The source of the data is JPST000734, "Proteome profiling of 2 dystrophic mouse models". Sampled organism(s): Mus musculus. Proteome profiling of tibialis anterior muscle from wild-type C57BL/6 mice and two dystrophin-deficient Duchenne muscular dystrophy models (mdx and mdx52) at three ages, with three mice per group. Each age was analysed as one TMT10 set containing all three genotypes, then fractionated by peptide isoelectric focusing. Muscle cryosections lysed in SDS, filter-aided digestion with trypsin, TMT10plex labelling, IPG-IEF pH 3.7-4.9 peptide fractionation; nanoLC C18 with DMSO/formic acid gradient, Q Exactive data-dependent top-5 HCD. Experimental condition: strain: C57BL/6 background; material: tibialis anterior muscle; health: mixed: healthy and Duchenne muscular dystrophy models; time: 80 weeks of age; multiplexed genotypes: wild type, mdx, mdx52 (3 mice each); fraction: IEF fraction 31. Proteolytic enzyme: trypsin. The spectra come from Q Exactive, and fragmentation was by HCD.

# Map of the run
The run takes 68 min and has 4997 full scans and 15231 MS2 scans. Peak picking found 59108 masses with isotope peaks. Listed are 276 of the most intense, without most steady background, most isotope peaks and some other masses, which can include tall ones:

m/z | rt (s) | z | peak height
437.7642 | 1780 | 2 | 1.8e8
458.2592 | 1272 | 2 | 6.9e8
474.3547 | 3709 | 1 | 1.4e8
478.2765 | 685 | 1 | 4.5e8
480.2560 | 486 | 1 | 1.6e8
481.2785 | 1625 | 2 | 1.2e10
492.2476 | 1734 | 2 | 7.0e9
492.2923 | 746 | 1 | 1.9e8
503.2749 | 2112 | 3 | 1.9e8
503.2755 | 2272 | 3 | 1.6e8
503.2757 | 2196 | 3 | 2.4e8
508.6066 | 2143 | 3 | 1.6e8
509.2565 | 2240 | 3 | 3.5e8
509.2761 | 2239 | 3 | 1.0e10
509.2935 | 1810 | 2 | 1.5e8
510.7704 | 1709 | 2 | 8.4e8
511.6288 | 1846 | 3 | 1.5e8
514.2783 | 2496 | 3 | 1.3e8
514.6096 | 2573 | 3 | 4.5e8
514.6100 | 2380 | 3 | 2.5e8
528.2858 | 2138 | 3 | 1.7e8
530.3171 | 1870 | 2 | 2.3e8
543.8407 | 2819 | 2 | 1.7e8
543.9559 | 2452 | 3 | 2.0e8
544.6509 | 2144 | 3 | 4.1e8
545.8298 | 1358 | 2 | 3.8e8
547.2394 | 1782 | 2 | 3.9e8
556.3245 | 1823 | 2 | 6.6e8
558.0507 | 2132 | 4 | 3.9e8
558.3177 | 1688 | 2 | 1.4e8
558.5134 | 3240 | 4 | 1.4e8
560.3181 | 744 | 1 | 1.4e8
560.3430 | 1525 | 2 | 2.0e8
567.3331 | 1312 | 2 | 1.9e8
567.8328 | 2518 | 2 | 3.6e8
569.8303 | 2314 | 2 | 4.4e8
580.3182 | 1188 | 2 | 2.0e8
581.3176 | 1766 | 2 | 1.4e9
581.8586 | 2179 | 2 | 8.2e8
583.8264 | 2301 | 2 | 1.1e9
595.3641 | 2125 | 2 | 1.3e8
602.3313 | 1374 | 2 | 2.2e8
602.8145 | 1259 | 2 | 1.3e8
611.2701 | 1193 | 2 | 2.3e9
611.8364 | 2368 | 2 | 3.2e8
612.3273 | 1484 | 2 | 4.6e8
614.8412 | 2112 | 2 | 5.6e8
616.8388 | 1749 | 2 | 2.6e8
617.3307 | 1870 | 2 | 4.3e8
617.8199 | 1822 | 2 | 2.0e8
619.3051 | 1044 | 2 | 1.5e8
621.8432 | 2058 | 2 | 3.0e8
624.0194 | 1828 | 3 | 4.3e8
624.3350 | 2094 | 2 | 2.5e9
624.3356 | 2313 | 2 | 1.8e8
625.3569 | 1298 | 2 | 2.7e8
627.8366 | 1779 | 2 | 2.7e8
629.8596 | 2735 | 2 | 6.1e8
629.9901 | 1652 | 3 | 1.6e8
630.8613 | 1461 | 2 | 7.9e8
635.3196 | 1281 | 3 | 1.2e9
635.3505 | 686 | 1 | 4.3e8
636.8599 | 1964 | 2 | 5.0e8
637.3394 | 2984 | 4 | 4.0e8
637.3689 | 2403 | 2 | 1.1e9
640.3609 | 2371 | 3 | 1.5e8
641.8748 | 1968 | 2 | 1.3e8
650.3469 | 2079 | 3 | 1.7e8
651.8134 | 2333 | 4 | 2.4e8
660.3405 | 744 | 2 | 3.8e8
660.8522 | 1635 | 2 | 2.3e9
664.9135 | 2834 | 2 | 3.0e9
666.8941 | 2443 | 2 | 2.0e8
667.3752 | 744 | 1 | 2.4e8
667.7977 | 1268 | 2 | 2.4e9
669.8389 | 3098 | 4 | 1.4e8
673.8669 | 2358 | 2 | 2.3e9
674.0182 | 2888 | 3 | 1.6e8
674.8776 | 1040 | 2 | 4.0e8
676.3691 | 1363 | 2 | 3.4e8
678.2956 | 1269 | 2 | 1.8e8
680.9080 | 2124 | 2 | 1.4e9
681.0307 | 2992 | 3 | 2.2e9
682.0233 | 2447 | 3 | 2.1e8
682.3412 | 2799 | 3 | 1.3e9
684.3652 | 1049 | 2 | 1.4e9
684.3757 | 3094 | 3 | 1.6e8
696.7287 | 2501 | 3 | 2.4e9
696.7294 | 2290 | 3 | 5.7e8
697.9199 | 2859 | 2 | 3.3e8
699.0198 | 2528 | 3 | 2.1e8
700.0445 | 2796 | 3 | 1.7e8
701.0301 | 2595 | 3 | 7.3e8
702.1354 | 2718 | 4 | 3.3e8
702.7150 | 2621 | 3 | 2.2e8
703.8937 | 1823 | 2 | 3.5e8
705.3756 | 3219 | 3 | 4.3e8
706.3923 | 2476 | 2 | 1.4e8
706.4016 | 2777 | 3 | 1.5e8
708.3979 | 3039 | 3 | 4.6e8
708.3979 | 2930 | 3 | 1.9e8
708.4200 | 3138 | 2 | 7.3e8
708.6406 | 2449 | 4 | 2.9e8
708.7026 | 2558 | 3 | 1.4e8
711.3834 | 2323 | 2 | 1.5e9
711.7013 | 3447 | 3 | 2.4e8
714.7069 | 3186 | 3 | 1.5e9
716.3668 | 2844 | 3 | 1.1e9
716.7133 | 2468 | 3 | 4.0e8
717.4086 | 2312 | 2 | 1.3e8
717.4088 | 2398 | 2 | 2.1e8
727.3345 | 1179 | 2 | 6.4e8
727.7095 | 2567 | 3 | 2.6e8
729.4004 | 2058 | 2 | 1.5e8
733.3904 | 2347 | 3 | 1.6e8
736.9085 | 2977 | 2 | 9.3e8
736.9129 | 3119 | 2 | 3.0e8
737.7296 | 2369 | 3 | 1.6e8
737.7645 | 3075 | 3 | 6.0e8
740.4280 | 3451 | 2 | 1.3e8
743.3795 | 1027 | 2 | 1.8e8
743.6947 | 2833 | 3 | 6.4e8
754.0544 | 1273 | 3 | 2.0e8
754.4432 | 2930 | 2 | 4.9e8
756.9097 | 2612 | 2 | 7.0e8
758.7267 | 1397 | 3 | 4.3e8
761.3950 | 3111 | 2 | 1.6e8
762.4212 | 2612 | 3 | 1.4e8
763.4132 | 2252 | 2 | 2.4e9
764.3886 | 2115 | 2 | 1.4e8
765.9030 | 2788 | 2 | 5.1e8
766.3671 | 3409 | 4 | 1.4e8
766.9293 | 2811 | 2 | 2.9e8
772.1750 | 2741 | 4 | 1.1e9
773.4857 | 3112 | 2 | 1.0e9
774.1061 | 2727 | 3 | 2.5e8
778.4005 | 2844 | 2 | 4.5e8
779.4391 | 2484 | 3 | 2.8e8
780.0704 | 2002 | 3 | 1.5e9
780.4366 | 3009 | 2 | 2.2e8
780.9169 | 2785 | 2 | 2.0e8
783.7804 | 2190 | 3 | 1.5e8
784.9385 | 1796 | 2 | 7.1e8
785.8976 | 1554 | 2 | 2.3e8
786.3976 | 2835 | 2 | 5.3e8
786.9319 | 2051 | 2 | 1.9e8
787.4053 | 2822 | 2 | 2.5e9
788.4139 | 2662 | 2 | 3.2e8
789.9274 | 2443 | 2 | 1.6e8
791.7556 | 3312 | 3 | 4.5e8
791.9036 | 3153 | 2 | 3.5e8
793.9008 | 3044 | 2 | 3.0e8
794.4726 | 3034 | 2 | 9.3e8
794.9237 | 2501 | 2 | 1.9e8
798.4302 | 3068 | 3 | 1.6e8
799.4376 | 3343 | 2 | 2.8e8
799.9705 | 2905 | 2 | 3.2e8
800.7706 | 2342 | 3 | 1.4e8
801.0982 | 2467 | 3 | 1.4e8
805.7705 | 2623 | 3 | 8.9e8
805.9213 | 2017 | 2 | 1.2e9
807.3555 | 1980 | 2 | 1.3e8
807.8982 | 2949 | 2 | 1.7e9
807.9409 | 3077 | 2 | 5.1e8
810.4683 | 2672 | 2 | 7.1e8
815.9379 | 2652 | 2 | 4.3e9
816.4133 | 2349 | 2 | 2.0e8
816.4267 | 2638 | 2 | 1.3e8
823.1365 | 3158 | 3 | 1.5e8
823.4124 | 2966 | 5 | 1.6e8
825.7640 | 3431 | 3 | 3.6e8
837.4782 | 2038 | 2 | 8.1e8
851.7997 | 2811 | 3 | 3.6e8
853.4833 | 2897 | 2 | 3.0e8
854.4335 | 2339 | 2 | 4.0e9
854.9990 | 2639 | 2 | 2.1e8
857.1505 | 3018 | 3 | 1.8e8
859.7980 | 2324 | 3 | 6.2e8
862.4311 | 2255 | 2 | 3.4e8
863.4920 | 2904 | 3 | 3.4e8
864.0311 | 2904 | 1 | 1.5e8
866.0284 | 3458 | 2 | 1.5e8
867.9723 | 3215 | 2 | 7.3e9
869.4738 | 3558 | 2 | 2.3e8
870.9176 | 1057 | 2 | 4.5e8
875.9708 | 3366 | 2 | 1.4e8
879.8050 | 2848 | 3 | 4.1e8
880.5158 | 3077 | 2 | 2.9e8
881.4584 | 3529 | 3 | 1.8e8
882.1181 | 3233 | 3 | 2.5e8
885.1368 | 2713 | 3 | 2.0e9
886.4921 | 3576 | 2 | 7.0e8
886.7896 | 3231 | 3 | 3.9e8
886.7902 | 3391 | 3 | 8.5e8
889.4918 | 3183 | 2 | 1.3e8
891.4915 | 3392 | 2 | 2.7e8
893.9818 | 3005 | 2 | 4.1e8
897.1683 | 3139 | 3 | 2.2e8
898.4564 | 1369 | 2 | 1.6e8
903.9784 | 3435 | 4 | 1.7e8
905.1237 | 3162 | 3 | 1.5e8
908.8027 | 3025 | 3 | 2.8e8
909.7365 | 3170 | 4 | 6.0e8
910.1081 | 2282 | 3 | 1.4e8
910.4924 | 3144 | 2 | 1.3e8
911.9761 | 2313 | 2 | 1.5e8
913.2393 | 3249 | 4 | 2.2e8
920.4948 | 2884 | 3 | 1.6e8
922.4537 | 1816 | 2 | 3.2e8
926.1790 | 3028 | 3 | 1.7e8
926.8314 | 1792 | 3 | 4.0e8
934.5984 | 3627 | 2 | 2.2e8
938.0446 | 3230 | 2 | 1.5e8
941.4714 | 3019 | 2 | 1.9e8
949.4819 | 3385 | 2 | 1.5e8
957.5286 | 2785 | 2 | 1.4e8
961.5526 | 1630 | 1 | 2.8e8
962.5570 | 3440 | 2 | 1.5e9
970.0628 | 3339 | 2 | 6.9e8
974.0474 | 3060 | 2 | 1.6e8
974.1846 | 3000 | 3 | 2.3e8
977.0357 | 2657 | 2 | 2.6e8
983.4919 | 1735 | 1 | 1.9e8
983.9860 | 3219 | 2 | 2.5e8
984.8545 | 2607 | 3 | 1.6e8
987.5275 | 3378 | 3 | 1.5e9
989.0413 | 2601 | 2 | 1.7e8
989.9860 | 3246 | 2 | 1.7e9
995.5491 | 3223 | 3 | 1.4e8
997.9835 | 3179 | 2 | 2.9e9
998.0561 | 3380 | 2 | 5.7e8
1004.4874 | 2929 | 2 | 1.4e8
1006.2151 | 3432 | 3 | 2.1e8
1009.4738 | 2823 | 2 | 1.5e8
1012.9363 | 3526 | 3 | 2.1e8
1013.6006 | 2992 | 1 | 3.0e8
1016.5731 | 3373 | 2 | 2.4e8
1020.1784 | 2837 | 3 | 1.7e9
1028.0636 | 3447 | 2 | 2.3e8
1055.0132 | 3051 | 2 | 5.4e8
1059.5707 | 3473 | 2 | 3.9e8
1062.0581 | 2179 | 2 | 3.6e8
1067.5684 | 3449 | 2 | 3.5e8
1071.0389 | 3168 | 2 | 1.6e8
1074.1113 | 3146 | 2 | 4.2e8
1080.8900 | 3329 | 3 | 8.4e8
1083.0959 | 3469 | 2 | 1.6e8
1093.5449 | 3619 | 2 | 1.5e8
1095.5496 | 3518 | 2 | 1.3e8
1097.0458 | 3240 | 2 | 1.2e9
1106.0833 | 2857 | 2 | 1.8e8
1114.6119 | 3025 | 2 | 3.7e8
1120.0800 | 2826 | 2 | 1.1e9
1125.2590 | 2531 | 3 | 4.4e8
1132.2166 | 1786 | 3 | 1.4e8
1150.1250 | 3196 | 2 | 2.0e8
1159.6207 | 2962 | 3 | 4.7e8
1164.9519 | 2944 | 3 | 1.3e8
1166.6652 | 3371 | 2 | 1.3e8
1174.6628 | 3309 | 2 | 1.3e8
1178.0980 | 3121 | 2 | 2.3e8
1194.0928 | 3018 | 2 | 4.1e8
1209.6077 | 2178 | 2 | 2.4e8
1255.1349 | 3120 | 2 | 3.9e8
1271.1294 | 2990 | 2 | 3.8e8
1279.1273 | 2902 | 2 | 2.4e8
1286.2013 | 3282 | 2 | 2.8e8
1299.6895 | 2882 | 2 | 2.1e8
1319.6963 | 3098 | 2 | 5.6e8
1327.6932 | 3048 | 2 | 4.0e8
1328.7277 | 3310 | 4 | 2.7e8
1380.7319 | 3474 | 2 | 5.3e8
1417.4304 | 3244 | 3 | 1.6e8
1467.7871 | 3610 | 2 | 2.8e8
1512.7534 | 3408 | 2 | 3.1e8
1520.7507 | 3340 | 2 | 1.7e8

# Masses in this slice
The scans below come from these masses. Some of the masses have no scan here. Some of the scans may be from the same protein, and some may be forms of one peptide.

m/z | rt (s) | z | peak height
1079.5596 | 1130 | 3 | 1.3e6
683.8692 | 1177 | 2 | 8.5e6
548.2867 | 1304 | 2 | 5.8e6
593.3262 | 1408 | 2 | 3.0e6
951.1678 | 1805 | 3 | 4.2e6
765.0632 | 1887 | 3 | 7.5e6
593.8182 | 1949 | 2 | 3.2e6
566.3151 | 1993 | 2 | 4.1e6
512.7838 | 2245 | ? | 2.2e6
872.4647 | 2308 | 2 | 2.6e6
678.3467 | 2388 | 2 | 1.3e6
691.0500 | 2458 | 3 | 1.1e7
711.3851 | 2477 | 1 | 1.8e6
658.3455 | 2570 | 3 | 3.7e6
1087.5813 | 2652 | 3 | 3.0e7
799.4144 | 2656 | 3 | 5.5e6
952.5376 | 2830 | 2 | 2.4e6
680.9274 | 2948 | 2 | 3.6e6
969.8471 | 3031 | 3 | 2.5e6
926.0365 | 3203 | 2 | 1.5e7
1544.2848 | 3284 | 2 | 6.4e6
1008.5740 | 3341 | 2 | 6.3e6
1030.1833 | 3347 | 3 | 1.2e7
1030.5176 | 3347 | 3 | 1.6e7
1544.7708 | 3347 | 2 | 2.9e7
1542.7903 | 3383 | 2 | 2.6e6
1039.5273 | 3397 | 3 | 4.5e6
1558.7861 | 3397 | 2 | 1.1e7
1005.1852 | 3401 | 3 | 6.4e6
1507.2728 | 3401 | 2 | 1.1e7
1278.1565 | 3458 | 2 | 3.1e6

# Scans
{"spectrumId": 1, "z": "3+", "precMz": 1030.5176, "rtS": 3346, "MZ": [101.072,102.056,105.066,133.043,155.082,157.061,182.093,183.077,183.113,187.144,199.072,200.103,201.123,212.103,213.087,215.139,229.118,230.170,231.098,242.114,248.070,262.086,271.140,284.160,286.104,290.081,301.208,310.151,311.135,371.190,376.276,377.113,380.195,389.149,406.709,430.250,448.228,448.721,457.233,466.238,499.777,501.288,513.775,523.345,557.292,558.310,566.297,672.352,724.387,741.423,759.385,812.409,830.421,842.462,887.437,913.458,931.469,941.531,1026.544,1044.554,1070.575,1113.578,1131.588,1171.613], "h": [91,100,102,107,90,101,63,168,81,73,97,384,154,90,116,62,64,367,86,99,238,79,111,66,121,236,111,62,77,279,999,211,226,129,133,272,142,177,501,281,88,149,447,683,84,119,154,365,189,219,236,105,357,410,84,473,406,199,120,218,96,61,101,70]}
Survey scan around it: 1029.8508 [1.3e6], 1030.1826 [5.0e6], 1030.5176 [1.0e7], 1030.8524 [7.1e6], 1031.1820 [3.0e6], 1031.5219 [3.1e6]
Best match: (tmt)-AEAGNSATLSC(cam)EVTQ(deam)AQTEVTWFK(tmt) as its M+2 isotope (tentative) / (tmt)-AEAGNSATLSC(cam)EVTQAQ(deam)TEVTWFK(tmt) as its M+2 isotope (speculative) / (tmt)-AEAGNSATLSC(cam)EVTQAQTEVTWFK(tmt) as its M+3 isotope (speculative)
Either deamidation, or the instrument picked a heavier isotope.
From: Obscurin (Obscn, A2AAJ9)
Annotated peaks (top candidate): 101.072: immonium Q | 102.056: immonium E | 133.043: immonium C(cam) | 230.170: tag ion | 301.208: b1 | 376.276: y1 | 377.113: internal SC(cam)E | 389.149: internal C(cam)EV | 430.250: b2 | 501.288: b3 | 523.345: y2 | 558.310: b4 | 672.352: b5 | 759.385: b6 | 812.409: b7-H2O | 830.421: b7 | 913.458: b8-H2O | 931.469: b8 | 1026.544: b9-H2O | 1044.554: b9 | 1113.578: b10-H2O | 1131.588: b10

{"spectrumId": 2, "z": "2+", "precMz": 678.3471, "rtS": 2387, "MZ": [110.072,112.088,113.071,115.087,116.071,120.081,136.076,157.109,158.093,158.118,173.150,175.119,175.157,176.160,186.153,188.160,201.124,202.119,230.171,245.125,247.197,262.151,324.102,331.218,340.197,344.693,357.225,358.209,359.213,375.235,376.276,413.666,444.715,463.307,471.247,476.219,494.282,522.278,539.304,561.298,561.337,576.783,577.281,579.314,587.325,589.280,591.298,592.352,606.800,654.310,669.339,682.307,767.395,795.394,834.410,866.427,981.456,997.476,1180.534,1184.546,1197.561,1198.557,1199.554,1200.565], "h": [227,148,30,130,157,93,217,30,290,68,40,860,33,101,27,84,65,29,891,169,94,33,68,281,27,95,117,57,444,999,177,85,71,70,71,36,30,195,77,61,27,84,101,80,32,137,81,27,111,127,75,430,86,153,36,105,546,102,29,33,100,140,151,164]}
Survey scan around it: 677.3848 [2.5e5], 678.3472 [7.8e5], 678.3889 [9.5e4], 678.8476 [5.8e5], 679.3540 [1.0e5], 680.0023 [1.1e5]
Best match: (tmt)-EYC(cam)IADLSR (firm)
From: Protein FRA10AC1 homolog (Fra10ac1, Q8BP78)
Annotated peaks: 112.088: immonium R-NH3 | 136.076: immonium Y | 157.109: y1-H2O | 158.093: y1-NH3 | 175.119: y1 | 201.124: internal LS | 230.171: tag ion | 245.125: y2-NH3 | 262.151: y2 | 324.102: internal YC(cam) | 331.218: a1 | 357.225: y3-H2O | 358.209: y3-NH3 | 359.213: b1 | 375.235: y3 | 494.282: a2 | 522.278: b2 | 561.298: y5 | 654.310: a3 | 669.339: precursor-H2O^2 | 682.307: b3 | 767.395: a4 | 795.394: b4 | 834.410: y7 | 866.427: b5 | 981.456: b6 | 997.476: y8

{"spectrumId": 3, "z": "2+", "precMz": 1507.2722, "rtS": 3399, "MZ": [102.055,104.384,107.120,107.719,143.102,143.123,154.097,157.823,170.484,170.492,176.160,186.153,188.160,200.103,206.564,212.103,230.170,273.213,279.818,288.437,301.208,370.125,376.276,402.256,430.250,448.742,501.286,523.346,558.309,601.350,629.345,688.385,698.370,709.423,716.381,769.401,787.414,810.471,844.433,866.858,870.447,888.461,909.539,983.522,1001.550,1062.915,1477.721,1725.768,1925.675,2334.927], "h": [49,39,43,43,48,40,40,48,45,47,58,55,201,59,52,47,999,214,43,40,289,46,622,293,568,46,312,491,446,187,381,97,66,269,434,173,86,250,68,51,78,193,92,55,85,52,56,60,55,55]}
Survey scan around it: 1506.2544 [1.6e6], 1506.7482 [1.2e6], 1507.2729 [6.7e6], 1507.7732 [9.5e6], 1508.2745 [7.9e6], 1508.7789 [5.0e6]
Best match: (tmt)-AEAGASATLSC(cam)EVAQAQTEVTWFK(tmt) (firm)
From: Obscurin (Obscn, A2AAJ9)
Annotated peaks: 102.055: immonium E | 200.103: internal AQ | 230.170: tag ion | 273.213: a1 | 301.208: b1 | 376.276: y1 | 402.256: a2 | 430.250: b2 | 501.286: b3 | 523.346: y2 | 558.309: b4 | 601.350: a5 | 629.345: b5 | 688.385: a6 | 698.370: b6-H2O | 709.423: y3 | 716.381: b6 | 769.401: b7-H2O | 787.414: b7 | 810.471: y4 | 870.447: b8-H2O | 888.461: b8 | 909.539: y5 | 1001.550: b9

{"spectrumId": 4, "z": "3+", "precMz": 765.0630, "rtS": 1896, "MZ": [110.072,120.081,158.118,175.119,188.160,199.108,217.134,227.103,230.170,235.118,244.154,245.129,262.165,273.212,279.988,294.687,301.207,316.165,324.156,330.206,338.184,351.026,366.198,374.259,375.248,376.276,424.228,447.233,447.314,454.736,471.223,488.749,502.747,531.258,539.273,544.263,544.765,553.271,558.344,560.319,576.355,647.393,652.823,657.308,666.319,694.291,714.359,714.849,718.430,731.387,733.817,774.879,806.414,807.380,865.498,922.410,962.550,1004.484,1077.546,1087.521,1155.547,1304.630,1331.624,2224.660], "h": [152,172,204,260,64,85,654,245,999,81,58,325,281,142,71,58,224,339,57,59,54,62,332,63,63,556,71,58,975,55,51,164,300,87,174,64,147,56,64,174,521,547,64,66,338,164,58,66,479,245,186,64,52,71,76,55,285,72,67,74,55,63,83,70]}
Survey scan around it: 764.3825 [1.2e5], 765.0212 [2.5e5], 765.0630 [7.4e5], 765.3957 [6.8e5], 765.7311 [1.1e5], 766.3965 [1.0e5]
Best match: (tmt)-RETDGSETPEPFAAEAK(tmt) (firm)
From: Staphylococcal nuclease domain-containing protein 1 (Snd1, Q78PY7)
Annotated peaks: 120.081: immonium F | 199.108: internal TP | 217.134: internal PF-CO | 227.103: internal PE | 230.170: tag ion | 245.129: internal PF | 316.165: internal PFA | 324.156: internal PEP | 366.198: b4^2 | 376.276: y1 | 447.314: y2 | 471.223: internal PEPF | 502.747: b7^2 | 544.263: b8-H2O^2 | 553.271: b8^2 | 558.344: y3-H2O | 576.355: y3 | 647.393: y4 | 657.308: b10-H2O^2 | 666.319: b10^2 | 714.359: b4-NH3 | 714.849: b11^2 | 718.430: y5 | 731.387: b4 | 865.498: y6 | 962.550: y7 | 1004.484: b7 | 1087.521: b8-H2O | 1331.624: b10

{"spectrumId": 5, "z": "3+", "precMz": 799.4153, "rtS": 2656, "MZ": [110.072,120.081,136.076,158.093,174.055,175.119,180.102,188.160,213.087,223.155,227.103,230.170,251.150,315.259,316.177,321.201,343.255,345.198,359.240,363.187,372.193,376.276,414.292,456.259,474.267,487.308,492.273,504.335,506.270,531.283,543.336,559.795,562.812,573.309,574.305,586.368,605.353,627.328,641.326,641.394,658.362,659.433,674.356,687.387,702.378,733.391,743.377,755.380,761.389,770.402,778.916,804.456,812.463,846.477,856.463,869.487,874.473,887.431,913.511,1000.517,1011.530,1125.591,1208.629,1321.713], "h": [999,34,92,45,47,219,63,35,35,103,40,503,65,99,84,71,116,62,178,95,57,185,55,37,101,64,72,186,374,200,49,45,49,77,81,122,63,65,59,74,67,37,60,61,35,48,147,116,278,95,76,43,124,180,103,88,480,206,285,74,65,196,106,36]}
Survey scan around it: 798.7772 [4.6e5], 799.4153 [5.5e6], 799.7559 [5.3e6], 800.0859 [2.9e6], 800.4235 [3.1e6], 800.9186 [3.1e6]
Best match: (tmt)-DK(succ)TSIHIM(ox)PDTPEINLAR (good)
From: Nebulin (Neb, A0A571BF58)
Annotated peaks: 110.072: immonium H | 158.093: y1-NH3 | 175.119: y1 | 213.087: internal PD | 223.155: internal IH-CO | 227.103: internal PE | 230.170: tag ion | 251.150: internal IH | 345.198: b1 | 359.240: y3 | 372.193: b4-H2O^2 | 456.259: y4-NH3 | 506.270: b6^2 | 562.812: b7^2 | 573.309: b2 | 586.368: y5 | 627.328: b8-H2O^2 | 674.356: b3 | 733.391: a4 | 743.377: b4-H2O | 761.389: b4 | 812.463: y7 | 846.477: a5 | 856.463: b5-H2O | 874.473: b5 | 913.511: y8 | 1011.530: b6 | 1125.591: y10 | 1208.629: y11-CH4SO | 1321.713: y12-CH4SO

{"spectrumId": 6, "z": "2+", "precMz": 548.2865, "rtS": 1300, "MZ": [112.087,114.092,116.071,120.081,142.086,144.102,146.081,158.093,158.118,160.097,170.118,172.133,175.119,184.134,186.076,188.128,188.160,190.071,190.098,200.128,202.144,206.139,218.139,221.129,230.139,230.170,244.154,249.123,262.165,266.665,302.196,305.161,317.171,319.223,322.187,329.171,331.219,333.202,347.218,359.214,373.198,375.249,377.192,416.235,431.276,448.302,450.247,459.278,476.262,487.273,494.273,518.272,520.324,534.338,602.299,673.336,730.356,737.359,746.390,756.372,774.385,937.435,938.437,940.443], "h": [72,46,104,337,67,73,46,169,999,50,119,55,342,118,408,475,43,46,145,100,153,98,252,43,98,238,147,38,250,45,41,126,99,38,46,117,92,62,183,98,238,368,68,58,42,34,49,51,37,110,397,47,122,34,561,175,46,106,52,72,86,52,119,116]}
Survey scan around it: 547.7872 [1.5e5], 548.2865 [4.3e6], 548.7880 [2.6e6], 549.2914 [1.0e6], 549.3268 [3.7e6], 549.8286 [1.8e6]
Best match: (tmt)-EGADATFR (firm)
From: Obscurin (Obscn, A2AAJ9)
Annotated peaks: 112.087: immonium R-NH3 | 120.081: immonium F | 158.093: y1-NH3 | 175.119: y1 | 230.170: tag ion | 305.161: y2-NH3 | 322.187: y2 | 331.219: a1 | 359.214: b1 | 416.235: b2 | 459.278: a3 | 476.262: y4-H2O | 487.273: b3 | 494.273: y4 | 602.299: b4 | 673.336: b5 | 737.359: y7 | 746.390: a6 | 756.372: b6-H2O | 774.385: b6

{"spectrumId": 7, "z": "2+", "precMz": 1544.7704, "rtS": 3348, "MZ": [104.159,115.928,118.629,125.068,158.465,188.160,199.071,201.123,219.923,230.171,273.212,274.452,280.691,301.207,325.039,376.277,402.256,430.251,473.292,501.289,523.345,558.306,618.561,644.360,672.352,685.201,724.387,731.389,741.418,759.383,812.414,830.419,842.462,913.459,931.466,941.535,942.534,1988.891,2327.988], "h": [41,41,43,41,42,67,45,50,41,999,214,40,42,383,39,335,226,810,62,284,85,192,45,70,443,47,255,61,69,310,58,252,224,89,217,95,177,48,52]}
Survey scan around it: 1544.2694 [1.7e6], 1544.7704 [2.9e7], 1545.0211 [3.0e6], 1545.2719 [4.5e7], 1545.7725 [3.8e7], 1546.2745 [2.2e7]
Best match: (tmt)-AEAGNSATLSC(cam)EVAQAQTEVTW(diox)FK(tmt) (good)
From: Obscurin (Obscn, A2AAJ9)
Annotated peaks: 201.123: internal LS | 230.171: tag ion | 273.212: a1 | 301.207: b1 | 376.277: y1 | 402.256: a2 | 430.251: b2 | 473.292: a3 | 501.289: b3 | 523.345: y2 | 558.306: b4 | 644.360: a5 | 672.352: b5 | 724.387: y3-NH3 | 731.389: a6 | 741.418: y3 | 759.383: b6 | 812.414: b7-H2O | 830.419: b7 | 842.462: y4 | 913.459: b8-H2O | 931.466: b8 | 941.535: y5

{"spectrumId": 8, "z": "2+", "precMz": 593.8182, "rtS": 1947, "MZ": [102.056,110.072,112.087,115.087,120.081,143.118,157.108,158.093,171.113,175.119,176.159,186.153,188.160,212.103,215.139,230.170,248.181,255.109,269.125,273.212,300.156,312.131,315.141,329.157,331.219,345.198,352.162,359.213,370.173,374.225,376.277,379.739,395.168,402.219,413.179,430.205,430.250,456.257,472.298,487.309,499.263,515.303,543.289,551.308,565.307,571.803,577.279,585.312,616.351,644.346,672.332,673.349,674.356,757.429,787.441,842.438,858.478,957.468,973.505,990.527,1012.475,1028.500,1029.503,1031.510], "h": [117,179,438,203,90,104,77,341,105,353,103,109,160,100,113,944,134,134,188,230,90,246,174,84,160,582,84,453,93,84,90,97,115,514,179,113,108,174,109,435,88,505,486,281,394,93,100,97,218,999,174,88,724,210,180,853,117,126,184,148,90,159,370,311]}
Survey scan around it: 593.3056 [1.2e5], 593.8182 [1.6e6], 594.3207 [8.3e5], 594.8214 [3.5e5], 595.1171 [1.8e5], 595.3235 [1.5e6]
Best match: (tmt)-DGIELTD(-h2o)GR (tentative) / (tmt)-DGIELTGD(-h2o)R (speculative)
The peaks leave doubt about the order of one residue pair.
From: Obscurin (Obscn, A2AAJ9), if the peptide is right
Annotated peaks (top candidate): 102.056: immonium E | 112.087: immonium R-NH3 | 143.118: internal GI-CO | 157.108: y1-H2O | 158.093: y1-NH3 | 171.113: internal GI | 175.119: y1 | 215.139: internal LT | 230.170: tag ion | 300.156: internal GIE | 312.131: y3-NH3 | 329.157: y3 | 345.198: b1 | 374.225: a2 | 402.219: b2 | 413.179: y4-NH3 | 430.205: y4 | 487.309: a3 | 515.303: b3 | 543.289: y5 | 616.351: a4 | 644.346: b4 | 672.332: y6 | 757.429: b5 | 842.438: y8 | 858.478: b6

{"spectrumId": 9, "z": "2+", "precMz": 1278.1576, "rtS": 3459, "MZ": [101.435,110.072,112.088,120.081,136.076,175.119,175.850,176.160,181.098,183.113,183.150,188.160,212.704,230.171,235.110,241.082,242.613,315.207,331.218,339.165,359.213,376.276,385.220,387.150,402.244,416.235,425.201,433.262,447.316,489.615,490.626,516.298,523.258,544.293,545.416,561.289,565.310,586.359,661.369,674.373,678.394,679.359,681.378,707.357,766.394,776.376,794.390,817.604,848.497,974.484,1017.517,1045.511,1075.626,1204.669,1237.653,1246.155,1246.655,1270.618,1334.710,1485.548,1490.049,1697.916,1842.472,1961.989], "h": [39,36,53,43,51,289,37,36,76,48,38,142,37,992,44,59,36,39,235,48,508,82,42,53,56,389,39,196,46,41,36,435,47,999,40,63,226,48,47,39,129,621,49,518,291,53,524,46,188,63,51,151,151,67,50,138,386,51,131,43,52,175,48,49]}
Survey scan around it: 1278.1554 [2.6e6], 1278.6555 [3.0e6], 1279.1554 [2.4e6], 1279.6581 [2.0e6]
Best match: (tmt)-Q(deam)GQYSPM(ox)AIEEQVAVIYAGVR (good)
From: ATP synthase F(1) complex subunit alpha, mitochondrial (Atp5f1a, Q03265)
Annotated peaks: 112.088: immonium R-NH3 | 136.076: immonium Y | 175.119: y1 | 230.171: tag ion | 235.110: internal YA | 331.218: a1 | 359.213: b1 | 385.220: y4-NH3 | 387.150: internal EEQ | 402.244: y4 | 416.235: b2 | 516.298: a3 | 544.293: b3 | 565.310: y5 | 661.369: y6-NH3 | 678.394: y6 | 679.359: a4 | 707.357: b4 | 766.394: a5 | 776.376: b5-H2O | 794.390: b5 | 848.497: y8 | 974.484: b7-CH4SO | 1045.511: b8-CH4SO | 1075.626: y10 | 1204.669: y11 | 1246.155: precursor-CH4SO^2 | 1246.655: precursor-CH4SO^2+i | 1697.916: y16-CH4SO

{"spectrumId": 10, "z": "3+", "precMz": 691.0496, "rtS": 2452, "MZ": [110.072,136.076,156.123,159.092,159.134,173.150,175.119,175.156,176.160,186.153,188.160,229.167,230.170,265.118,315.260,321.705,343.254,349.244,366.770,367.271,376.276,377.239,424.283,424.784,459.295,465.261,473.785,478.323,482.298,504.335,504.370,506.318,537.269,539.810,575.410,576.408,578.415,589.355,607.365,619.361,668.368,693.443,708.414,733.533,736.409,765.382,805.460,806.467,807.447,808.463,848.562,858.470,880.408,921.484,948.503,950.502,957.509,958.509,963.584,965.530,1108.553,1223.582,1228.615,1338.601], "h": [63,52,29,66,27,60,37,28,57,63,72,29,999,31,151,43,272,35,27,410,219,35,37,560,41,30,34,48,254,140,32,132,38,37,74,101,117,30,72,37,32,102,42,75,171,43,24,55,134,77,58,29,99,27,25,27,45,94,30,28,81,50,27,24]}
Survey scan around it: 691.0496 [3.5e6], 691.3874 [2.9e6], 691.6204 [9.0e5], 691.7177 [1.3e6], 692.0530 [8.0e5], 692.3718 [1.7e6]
Best match: (tmt)-LYTEAWDN(deam)DK(tmt)K(tmt) (firm)
From: Nebulin (Neb, A0A571BF58)
Annotated peaks: 136.076: immonium Y | 159.092: immonium W | 230.170: tag ion | 265.118: internal YT | 315.260: a1 | 343.254: b1 | 367.271: y2^2 | 376.276: y1 | 424.784: y3^2 | 473.785: y4-NH3^2 | 478.323: a2 | 482.298: y4^2 | 506.318: b2 | 539.810: y5^2 | 589.355: b3-H2O | 607.365: b3 | 668.368: y7^2 | 708.414: a4 | 733.533: y2 | 736.409: b4 | 807.447: b5 | 848.562: y3 | 963.584: y4 | 1108.553: b7 | 1223.582: b8 | 1338.601: b9

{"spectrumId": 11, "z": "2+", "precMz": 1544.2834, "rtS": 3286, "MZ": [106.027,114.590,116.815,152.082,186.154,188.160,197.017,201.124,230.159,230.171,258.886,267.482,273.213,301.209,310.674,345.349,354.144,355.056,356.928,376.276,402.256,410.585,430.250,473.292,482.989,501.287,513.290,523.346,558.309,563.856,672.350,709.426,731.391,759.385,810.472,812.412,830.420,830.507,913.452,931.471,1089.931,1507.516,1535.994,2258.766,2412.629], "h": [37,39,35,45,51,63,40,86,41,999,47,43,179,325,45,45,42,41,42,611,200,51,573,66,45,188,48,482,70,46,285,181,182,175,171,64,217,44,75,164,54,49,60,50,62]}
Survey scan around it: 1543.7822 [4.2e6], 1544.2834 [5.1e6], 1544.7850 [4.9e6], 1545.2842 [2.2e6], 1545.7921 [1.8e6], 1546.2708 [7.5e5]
Best match: (tmt)-AEAGNSATLSC(cam)EVTQAQTEVTWFK(tmt) as its M+1 isotope (firm)
From: Obscurin (Obscn, A2AAJ9)
Annotated peaks: 201.124: internal LS | 230.171: tag ion | 273.213: a1 | 301.209: b1 | 376.276: y1 | 402.256: a2 | 430.250: b2 | 473.292: a3 | 501.287: b3 | 523.346: y2 | 558.309: b4 | 672.350: b5 | 709.426: y3 | 731.391: a6 | 759.385: b6 | 810.472: y4 | 812.412: b7-H2O | 830.420: b7 | 913.452: b8-H2O | 931.471: b8

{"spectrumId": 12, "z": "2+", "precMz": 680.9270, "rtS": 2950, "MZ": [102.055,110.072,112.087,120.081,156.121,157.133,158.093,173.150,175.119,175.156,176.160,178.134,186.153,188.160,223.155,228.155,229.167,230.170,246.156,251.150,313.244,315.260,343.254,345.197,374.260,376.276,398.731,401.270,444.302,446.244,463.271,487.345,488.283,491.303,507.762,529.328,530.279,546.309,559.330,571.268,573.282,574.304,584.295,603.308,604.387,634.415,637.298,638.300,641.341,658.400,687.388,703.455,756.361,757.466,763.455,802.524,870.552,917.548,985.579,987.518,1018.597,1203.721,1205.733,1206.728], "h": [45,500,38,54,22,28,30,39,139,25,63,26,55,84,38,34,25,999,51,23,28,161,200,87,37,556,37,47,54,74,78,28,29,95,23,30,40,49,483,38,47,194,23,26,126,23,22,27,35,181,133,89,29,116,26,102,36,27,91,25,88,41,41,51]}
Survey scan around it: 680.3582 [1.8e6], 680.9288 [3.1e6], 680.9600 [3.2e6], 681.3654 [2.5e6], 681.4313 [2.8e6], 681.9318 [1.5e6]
Best match: (tmt)-ITDVVLDK(tmt) (firm)
From: Eukaryotic translation initiation factor 4 gamma 1 (Eif4g1, Q6NZJ6)
Annotated peaks: 230.170: tag ion | 315.260: a1 | 343.254: b1 | 376.276: y1 | 444.302: b2 | 491.303: y2 | 559.330: b3 | 604.387: y3 | 658.400: b4 | 703.455: y4 | 757.466: b5 | 802.524: y5 | 870.552: b6 | 917.548: y6 | 985.579: b7 | 1018.597: y7

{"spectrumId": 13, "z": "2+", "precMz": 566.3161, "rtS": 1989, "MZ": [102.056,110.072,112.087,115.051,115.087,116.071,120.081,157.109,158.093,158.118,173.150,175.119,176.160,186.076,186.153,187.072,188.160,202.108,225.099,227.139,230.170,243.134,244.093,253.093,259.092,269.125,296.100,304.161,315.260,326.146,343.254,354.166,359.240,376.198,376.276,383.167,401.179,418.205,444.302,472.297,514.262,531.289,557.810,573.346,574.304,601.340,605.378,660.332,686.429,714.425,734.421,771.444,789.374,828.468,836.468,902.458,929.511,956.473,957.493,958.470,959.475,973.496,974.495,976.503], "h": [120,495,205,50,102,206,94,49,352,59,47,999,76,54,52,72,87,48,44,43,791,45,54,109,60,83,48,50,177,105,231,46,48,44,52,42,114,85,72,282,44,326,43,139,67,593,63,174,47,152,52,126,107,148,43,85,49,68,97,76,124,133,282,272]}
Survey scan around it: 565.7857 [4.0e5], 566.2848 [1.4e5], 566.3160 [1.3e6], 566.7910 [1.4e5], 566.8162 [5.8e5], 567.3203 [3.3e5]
Best match: (tmt)-LEELGGER (good) / (tmt)-LEEINER (speculative)
The fragments do not clearly separate these candidates.
From: Nitric oxide synthase 1 (Nos1, Q9Z0J4) (or a close relative)
Annotated peaks (top candidate): 102.056: immonium E | 112.087: immonium R-NH3 | 115.051: internal GG | 157.109: y1-H2O | 158.093: y1-NH3 | 175.119: y1 | 187.072: internal GE | 230.170: tag ion | 243.134: internal EL | 244.093: internal GGE | 259.092: internal EE | 304.161: y2 | 315.260: a1 | 343.254: b1 | 401.179: y4-NH3 | 418.205: y4 | 444.302: a2 | 472.297: b2 | 514.262: y5-NH3 | 531.289: y5 | 573.346: a3 | 601.340: b3 | 660.332: y6 | 686.429: a4 | 714.425: b4 | 771.444: b5 | 789.374: y7 | 828.468: b6

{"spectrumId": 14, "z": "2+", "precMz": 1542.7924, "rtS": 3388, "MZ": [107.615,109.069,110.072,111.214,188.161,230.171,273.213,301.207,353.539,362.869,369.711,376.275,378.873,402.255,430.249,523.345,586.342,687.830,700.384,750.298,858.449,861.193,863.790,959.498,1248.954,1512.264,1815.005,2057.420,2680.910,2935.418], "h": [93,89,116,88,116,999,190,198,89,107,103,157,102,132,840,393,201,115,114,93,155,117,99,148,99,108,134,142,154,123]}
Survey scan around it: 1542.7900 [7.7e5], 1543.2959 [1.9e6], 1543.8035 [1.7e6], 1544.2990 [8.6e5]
Best match: (tmt)-AEVGNSATLSC(cam)EVAQAQTEVTWFK(tmt) (good)
From: Obscurin (Obscn, A2AAJ9)
Annotated peaks: 230.171: tag ion | 273.213: a1 | 301.207: b1 | 376.275: y1 | 402.255: a2 | 430.249: b2 | 523.345: y2 | 586.342: b4 | 700.384: b5 | 858.449: b7 | 959.498: b8

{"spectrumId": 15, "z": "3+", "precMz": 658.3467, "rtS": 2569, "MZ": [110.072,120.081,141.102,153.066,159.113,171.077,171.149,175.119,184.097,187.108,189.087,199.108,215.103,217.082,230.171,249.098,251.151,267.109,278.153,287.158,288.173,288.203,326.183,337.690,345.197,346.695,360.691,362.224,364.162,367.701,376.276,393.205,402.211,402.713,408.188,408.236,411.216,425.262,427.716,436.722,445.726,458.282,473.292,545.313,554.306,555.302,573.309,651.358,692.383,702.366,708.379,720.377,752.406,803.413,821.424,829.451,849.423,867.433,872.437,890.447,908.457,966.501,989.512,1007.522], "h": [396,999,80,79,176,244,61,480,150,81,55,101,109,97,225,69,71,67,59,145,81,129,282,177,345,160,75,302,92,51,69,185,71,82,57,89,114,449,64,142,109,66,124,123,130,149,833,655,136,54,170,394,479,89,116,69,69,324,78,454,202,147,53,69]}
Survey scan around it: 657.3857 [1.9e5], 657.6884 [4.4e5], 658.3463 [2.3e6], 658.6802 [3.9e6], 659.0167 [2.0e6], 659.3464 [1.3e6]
Best match: (tmt)-DK(succ)FTSVVDTPEHLR (good)
From: Nebulin (Neb, A0A571BF58)
Annotated peaks: 110.072: immonium H | 120.081: immonium F | 159.113: internal SV-CO | 171.077: internal TS-H2O | 175.119: y1 | 187.108: internal SV | 189.087: internal TS | 199.108: internal TP | 215.103: internal VD | 217.082: internal DT | 230.171: tag ion | 249.098: internal EH-H2O | 251.151: internal HL | 267.109: internal EH | 278.153: b2-H2O^2 | 287.158: b2^2 | 288.203: y2 | 326.183: y5^2 | 345.197: b1 | 360.691: b3^2 | 364.162: internal PEH | 367.701: y6-H2O^2 | 402.211: b4-H2O^2 | 408.236: y3-NH3 | 411.216: b4^2 | 425.262: y3 | 445.726: b5-H2O^2 | 545.313: a2 | 554.306: y4 | 555.302: b2-H2O | 573.309: b2 | 651.358: y5 | 692.383: a3 | 702.366: b3-H2O | 720.377: b3 | 752.406: y6 | 803.413: b4-H2O | 821.424: b4 | 849.423: y7-H2O | 867.433: y7 | 890.447: b5-H2O | 908.457: b5 | 966.501: y8 | 989.512: b6-H2O | 1007.522: b6

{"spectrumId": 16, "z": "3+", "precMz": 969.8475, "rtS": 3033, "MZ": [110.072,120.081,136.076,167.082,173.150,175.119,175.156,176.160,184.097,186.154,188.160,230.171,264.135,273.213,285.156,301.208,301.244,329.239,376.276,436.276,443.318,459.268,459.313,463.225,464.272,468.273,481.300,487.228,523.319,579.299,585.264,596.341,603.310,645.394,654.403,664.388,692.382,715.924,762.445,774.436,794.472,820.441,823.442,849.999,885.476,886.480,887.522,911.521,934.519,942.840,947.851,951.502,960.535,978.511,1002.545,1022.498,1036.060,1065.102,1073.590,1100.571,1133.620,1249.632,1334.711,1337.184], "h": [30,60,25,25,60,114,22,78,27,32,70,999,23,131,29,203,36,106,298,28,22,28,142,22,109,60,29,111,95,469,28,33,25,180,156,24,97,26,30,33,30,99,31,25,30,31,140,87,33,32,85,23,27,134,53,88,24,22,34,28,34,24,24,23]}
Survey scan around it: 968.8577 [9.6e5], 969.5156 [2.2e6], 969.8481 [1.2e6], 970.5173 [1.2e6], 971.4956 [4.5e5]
Best match: (tmt)-AYDLQSDNLYK(tmt)ADLEWM(ox)K(tmt) as its M+1 isotope (good)
From: Nebulin (Neb, A0A571BF58)
Annotated peaks: 136.076: immonium Y | 230.171: tag ion | 273.213: a1 | 301.208: b1 | 376.276: y1 | 436.276: a2 | 459.313: y2-CH4SO | 464.272: b2 | 579.299: b3 | 645.394: y3-CH4SO | 664.388: a4 | 692.382: b4 | 774.436: y4-CH4SO | 820.441: b5 | 885.476: b11^2 | 887.522: y5-CH4SO | 978.511: b13^2 | 1002.545: y6-CH4SO | 1022.498: b7 | 1073.590: y7-CH4SO | 1249.632: b9

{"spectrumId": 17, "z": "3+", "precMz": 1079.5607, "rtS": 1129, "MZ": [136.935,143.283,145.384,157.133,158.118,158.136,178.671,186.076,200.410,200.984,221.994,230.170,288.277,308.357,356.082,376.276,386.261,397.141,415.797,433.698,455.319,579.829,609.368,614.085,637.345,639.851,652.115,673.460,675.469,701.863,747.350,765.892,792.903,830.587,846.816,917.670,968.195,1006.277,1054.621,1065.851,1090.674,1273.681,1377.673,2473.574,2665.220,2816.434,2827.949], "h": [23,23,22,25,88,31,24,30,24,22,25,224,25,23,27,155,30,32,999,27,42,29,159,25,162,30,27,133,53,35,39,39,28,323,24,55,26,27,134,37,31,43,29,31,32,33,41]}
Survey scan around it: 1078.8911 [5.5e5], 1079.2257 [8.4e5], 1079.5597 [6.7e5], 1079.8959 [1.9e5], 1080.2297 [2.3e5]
Best match: (tmt)-QK(tmt)ANEEDEQEEGGDGASGDPK(tmt)K(tmt) as its M+2 isotope (good)
From: 28 kDa heat- and acid-stable phosphoprotein (Pdap1, Q3UHX2)
Annotated peaks: 230.170: tag ion | 376.276: y1 | 415.797: y3^2 | 455.319: internal PK(tmt) | 579.829: b6^2 | 609.368: y8^2 | 637.345: b7^2 | 701.863: b8^2 | 765.892: b9^2 | 830.587: y3 | 1273.681: b7

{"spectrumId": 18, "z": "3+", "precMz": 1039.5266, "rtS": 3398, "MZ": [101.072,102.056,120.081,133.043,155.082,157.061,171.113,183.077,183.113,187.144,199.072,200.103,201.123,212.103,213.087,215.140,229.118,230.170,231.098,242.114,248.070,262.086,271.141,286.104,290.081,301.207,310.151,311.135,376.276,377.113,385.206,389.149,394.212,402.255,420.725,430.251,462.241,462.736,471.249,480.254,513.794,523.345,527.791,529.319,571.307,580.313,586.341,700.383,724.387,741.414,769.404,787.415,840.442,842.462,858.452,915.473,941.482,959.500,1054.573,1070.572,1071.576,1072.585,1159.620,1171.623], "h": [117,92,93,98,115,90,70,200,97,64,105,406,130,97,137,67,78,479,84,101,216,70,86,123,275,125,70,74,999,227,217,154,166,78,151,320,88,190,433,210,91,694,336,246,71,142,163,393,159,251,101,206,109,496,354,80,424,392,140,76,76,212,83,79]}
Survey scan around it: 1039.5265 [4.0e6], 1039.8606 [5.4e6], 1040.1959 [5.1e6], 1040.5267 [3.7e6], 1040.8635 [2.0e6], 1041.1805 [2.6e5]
Against scan 14, the neutral mass is about 31.99 Da heavier. Recurring here: scan 14's b1, b2, b4, b5, b7, b8, y1 and y2.
Best match: (tmt)-AEVGNSATLSC(cam)EVAQAQTEVTW(diox)FK(tmt) (good)
From: Obscurin (Obscn, A2AAJ9)
Annotated peaks: 101.072: immonium Q | 102.056: immonium E | 120.081: immonium F | 133.043: immonium C(cam) | 171.113: internal VA | 183.113: internal LS-H2O | 187.144: internal TL-CO | 200.103: internal AQ | 201.123: internal LS | 213.087: internal TE-H2O | 215.140: internal TL | 229.118: internal EV | 230.170: tag ion | 231.098: internal TE | 248.070: internal SC(cam) | 262.086: internal C(cam)E-CO | 271.141: internal VGN | 290.081: internal C(cam)E | 301.207: b1 | 376.276: y1 | 377.113: internal SC(cam)E | 389.149: internal C(cam)EV | 402.255: a2 | 430.251: b2 | 523.345: y2 | 529.319: b3 | 586.341: b4 | 700.383: b5 | 724.387: y3-NH3 | 741.414: y3 | 769.404: b6-H2O | 787.415: b6 | 840.442: b7-H2O | 842.462: y4 | 858.452: b7 | 941.482: b8-H2O | 959.500: b8 | 1054.573: b9-H2O | 1070.572: y6 | 1071.576: y6+i | 1072.585: b9 | 1159.620: b10 | 1171.623: y7

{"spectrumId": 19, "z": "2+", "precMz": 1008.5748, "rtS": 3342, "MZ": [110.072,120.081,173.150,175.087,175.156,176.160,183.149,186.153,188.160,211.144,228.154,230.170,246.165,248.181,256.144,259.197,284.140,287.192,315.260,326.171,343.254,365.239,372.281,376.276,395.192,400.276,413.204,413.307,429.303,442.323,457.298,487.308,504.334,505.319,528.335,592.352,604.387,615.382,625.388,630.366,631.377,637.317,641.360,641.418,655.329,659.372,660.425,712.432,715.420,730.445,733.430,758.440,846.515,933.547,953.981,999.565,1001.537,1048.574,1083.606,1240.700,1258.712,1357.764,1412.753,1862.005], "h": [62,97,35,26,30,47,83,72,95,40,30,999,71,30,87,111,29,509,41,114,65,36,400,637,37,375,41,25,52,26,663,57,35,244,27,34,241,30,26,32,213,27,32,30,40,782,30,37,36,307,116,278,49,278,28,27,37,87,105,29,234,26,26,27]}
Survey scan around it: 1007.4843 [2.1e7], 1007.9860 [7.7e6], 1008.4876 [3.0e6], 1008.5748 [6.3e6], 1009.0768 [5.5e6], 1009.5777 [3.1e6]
Best match: (tmt)-GIGW(ox)VPIDSLEVEK(tmt) (good)
From: Nebulin (Neb, A0A571BF58)
Annotated peaks: 183.149: internal PI-CO | 211.144: internal PI | 230.170: tag ion | 259.197: a1 | 287.192: b1 | 326.171: internal PID | 372.281: a2 | 376.276: y1 | 400.276: b2 | 413.204: internal PIDS | 429.303: a3 | 457.298: b3 | 487.308: y2-H2O | 505.319: y2 | 604.387: y3 | 631.377: a4 | 641.360: b4-H2O | 655.329: internal PIDSLE | 659.372: b4 | 715.420: y4-H2O | 730.445: a5 | 733.430: y4 | 758.440: b5 | 846.515: y5 | 933.547: y6 | 999.565: precursor-H2O^2 | 1048.574: y7 | 1083.606: b8 | 1240.700: y9-H2O | 1258.712: y9 | 1412.753: b11

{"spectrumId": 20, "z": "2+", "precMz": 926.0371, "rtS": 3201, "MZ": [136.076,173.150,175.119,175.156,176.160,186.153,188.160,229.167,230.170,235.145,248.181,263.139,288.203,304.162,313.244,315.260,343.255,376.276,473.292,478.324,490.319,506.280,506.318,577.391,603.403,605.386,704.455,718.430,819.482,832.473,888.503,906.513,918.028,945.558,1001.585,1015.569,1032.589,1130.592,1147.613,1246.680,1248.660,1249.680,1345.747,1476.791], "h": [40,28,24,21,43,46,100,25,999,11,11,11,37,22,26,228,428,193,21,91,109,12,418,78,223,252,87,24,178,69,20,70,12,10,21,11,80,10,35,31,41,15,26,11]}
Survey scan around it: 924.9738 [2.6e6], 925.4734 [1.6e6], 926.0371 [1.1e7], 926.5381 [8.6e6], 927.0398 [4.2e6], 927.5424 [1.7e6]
Best match: (tmt)-LYVVDSINDLNK(tmt) (firm)
From: Leucine-rich single-pass membrane protein 1 (Lsmem1, Q3UQS2)
Annotated peaks: 136.076: immonium Y | 230.170: tag ion | 235.145: internal YV-CO | 263.139: internal YV | 315.260: a1 | 343.255: b1 | 376.276: y1 | 473.292: y2-NH3 | 478.324: a2 | 490.319: y2 | 506.318: b2 | 577.391: a3 | 603.403: y3 | 605.386: b3 | 704.455: b4 | 718.430: y4 | 819.482: b5 | 832.473: y5 | 888.503: b6-H2O | 906.513: b6 | 945.558: y6 | 1001.585: b7-H2O | 1015.569: y7-NH3 | 1032.589: y7 | 1130.592: y8-NH3 | 1147.613: y8 | 1246.680: y9 | 1248.660: b9 | 1345.747: y10

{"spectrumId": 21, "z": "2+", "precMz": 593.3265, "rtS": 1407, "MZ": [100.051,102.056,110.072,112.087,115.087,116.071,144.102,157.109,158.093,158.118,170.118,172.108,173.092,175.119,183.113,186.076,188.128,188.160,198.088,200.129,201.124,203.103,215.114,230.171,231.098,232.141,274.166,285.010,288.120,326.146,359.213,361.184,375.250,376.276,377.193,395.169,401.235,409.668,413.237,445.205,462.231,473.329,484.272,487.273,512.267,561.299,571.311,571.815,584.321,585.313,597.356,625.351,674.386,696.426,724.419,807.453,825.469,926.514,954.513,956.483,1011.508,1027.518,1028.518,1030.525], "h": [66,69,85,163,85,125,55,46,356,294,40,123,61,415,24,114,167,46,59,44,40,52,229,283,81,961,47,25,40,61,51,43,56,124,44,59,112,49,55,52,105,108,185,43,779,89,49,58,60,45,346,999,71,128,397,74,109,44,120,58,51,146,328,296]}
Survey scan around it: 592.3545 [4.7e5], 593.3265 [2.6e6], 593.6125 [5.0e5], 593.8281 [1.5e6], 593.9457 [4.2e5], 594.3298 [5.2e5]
Best match: (tmt)-D(-h2o)GQLVTEGR (good)
From: Obscurin (Obscn, A2AAJ9)
Annotated peaks: 102.056: immonium E | 112.087: immonium R-NH3 | 157.109: y1-H2O | 158.093: y1-NH3 | 175.119: y1 | 183.113: internal VT-H2O | 201.124: internal VT | 203.103: internal TE-CO | 215.114: y2-NH3 | 230.171: tag ion | 231.098: internal TE | 232.141: y2 | 288.120: internal TEG | 361.184: y3 | 445.205: y4-NH3 | 462.231: y4 | 484.272: a3 | 512.267: b3 | 561.299: y5 | 584.321: precursor-H2O^2 | 597.356: a4 | 625.351: b4 | 674.386: y6 | 696.426: a5 | 724.419: b5 | 807.453: b6-H2O | 825.469: b6 | 926.514: a7 | 954.513: b7

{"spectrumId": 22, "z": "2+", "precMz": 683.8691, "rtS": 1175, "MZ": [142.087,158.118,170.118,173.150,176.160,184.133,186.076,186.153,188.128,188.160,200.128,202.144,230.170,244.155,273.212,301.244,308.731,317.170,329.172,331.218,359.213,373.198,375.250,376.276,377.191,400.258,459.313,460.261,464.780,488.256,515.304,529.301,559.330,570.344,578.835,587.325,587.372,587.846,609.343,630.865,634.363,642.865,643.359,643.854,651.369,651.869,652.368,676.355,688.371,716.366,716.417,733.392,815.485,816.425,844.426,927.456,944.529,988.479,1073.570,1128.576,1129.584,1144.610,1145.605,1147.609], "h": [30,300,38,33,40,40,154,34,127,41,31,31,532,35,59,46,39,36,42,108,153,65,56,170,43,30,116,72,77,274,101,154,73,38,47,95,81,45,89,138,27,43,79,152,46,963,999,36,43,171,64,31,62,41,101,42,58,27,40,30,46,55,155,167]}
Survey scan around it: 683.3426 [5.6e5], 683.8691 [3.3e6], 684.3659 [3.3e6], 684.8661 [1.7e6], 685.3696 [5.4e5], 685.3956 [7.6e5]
Best match: (tmt)-EEVEQM(ox)K(tmt) (fair)
From: Hsp70-binding protein 1 (Hspbp1, Q99P31), if the peptide is right
Annotated peaks: 230.170: tag ion | 331.218: a1 | 359.213: b1 | 376.276: y1 | 459.313: y2-CH4SO | 460.261: a2 | 488.256: b2 | 559.330: a3 | 587.325: b3 | 587.372: y3-CH4SO | 651.369: y3 | 651.869: precursor-CH4SO^2 | 652.368: precursor-CH4SO^2+i | 688.371: a4 | 716.366: b4 | 716.417: y4-CH4SO | 815.485: y5-CH4SO | 844.426: b5 | 944.529: y6-CH4SO

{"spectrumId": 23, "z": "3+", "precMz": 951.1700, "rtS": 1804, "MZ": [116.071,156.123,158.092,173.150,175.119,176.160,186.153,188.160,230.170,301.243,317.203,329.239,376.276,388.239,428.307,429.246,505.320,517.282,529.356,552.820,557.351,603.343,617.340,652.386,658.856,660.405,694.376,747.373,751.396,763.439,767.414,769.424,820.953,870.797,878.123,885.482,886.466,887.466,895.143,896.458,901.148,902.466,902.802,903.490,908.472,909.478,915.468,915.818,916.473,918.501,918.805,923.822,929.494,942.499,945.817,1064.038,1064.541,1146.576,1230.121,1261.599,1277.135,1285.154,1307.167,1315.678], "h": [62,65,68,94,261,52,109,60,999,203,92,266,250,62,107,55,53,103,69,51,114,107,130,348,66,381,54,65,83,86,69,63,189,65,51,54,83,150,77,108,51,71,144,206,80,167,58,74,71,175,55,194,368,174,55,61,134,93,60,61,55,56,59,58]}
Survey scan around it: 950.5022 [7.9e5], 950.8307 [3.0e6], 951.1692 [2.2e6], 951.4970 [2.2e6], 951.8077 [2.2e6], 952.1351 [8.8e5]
Best match: (tmt)-VVEM(ox)EQK(tmt)RNDQDQDTITGLR as its M+2 isotope (good)
From: Nebulin (Neb, A0A571BF58)
Annotated peaks: 158.092: y1-NH3 | 175.119: y1 | 230.170: tag ion | 301.243: a1 | 329.239: b1 | 428.307: b2 | 429.246: y4-NH3 | 529.356: a3 | 557.351: b3 | 660.405: y6 | 769.424: b5-CH4SO | 885.482: y8-H2O | 886.466: y8-NH3 | 887.466: y8-NH3+i | 903.490: y8 | 1146.576: y10 | 1261.599: y11

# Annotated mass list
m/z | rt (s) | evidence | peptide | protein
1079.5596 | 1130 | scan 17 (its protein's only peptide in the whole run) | (tmt)-QK(tmt)ANEEDEQEEGGDGASGDPK(tmt)K(tmt) as its M+2 isotope | Pdap1 (rests on one peptide)
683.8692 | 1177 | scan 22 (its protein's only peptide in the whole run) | (tmt)-EEVEQM(ox)K(tmt) (uncertain) | Hspbp1, if the peptide is right (rests on one peptide)
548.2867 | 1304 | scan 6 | (tmt)-EGADATFR | Obscn
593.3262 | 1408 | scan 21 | (tmt)-D(-h2o)GQLVTEGR | Obscn
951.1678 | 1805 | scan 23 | (tmt)-VVEM(ox)EQK(tmt)RNDQDQDTITGLR as its M+2 isotope | Neb
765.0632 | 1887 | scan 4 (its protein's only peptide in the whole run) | (tmt)-RETDGSETPEPFAAEAK(tmt) | Snd1 (rests on one peptide)
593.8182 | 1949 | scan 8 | (tmt)-DGIELTD(-h2o)GR (uncertain) | Obscn, if the peptide is right
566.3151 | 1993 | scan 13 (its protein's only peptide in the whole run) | (tmt)-LEELGGER | Nos1 (or a close relative) (rests on one peptide)
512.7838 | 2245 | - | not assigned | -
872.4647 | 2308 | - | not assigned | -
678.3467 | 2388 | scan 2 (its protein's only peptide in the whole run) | (tmt)-EYC(cam)IADLSR | Fra10ac1 (rests on one peptide)
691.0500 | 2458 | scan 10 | (tmt)-LYTEAWDN(deam)DK(tmt)K(tmt) | Neb
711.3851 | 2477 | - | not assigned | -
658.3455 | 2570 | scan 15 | (tmt)-DK(succ)FTSVVDTPEHLR | Neb
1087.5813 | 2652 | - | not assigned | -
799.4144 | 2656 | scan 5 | (tmt)-DK(succ)TSIHIM(ox)PDTPEINLAR | Neb
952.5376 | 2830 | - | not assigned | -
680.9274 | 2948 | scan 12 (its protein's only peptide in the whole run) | (tmt)-ITDVVLDK(tmt) | Eif4g1 (rests on one peptide)
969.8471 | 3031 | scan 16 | (tmt)-AYDLQSDNLYK(tmt)ADLEWM(ox)K(tmt) as its M+1 isotope | Neb
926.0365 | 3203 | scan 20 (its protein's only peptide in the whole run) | (tmt)-LYVVDSINDLNK(tmt) | Lsmem1 (rests on one peptide)
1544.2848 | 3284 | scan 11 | (tmt)-AEAGNSATLSC(cam)EVTQAQTEVTWFK(tmt) as its M+1 isotope | Obscn
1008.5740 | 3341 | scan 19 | (tmt)-GIGW(ox)VPIDSLEVEK(tmt) | Neb
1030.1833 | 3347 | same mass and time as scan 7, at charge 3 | (tmt)-AEAGNSATLSC(cam)EVAQAQTEVTW(diox)FK(tmt) | Obscn
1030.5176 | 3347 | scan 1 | (tmt)-AEAGNSATLSC(cam)EVTQ(deam)AQTEVTWFK(tmt) as its M+2 isotope (uncertain) | Obscn
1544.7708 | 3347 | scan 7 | (tmt)-AEAGNSATLSC(cam)EVAQAQTEVTW(diox)FK(tmt) | Obscn
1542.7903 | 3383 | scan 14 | (tmt)-AEVGNSATLSC(cam)EVAQAQTEVTWFK(tmt) | Obscn
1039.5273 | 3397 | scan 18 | (tmt)-AEVGNSATLSC(cam)EVAQAQTEVTW(diox)FK(tmt) | Obscn
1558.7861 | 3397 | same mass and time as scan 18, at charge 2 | (tmt)-AEVGNSATLSC(cam)EVAQAQTEVTW(diox)FK(tmt) | Obscn
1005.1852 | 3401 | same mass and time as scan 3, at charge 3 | (tmt)-AEAGASATLSC(cam)EVAQAQTEVTWFK(tmt) | Obscn
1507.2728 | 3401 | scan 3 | (tmt)-AEAGASATLSC(cam)EVAQAQTEVTWFK(tmt) | Obscn
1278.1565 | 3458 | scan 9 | (tmt)-Q(deam)GQYSPM(ox)AIEEQVAVIYAGVR | Atp5f1a

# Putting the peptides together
- Scans 1, 3, 6, 7, 11, 14, 18 and 21: 6 peptides of Obscurin (Obscn, A2AAJ9). These scans cover residues 122-129, 272-280, 875-898, 967-990, 1151-1174 and 1243-1266 of its 8886 residues. Scan 8 may belong here too.
- Scans 5, 10, 15, 16, 19 and 23: 6 peptides of Nebulin (Neb, A0A571BF58). These scans cover residues 1685-1698, 3613-3630, 3689-3699, 4669-4686, 6209-6222 and 7332-7351 of its 7523 residues.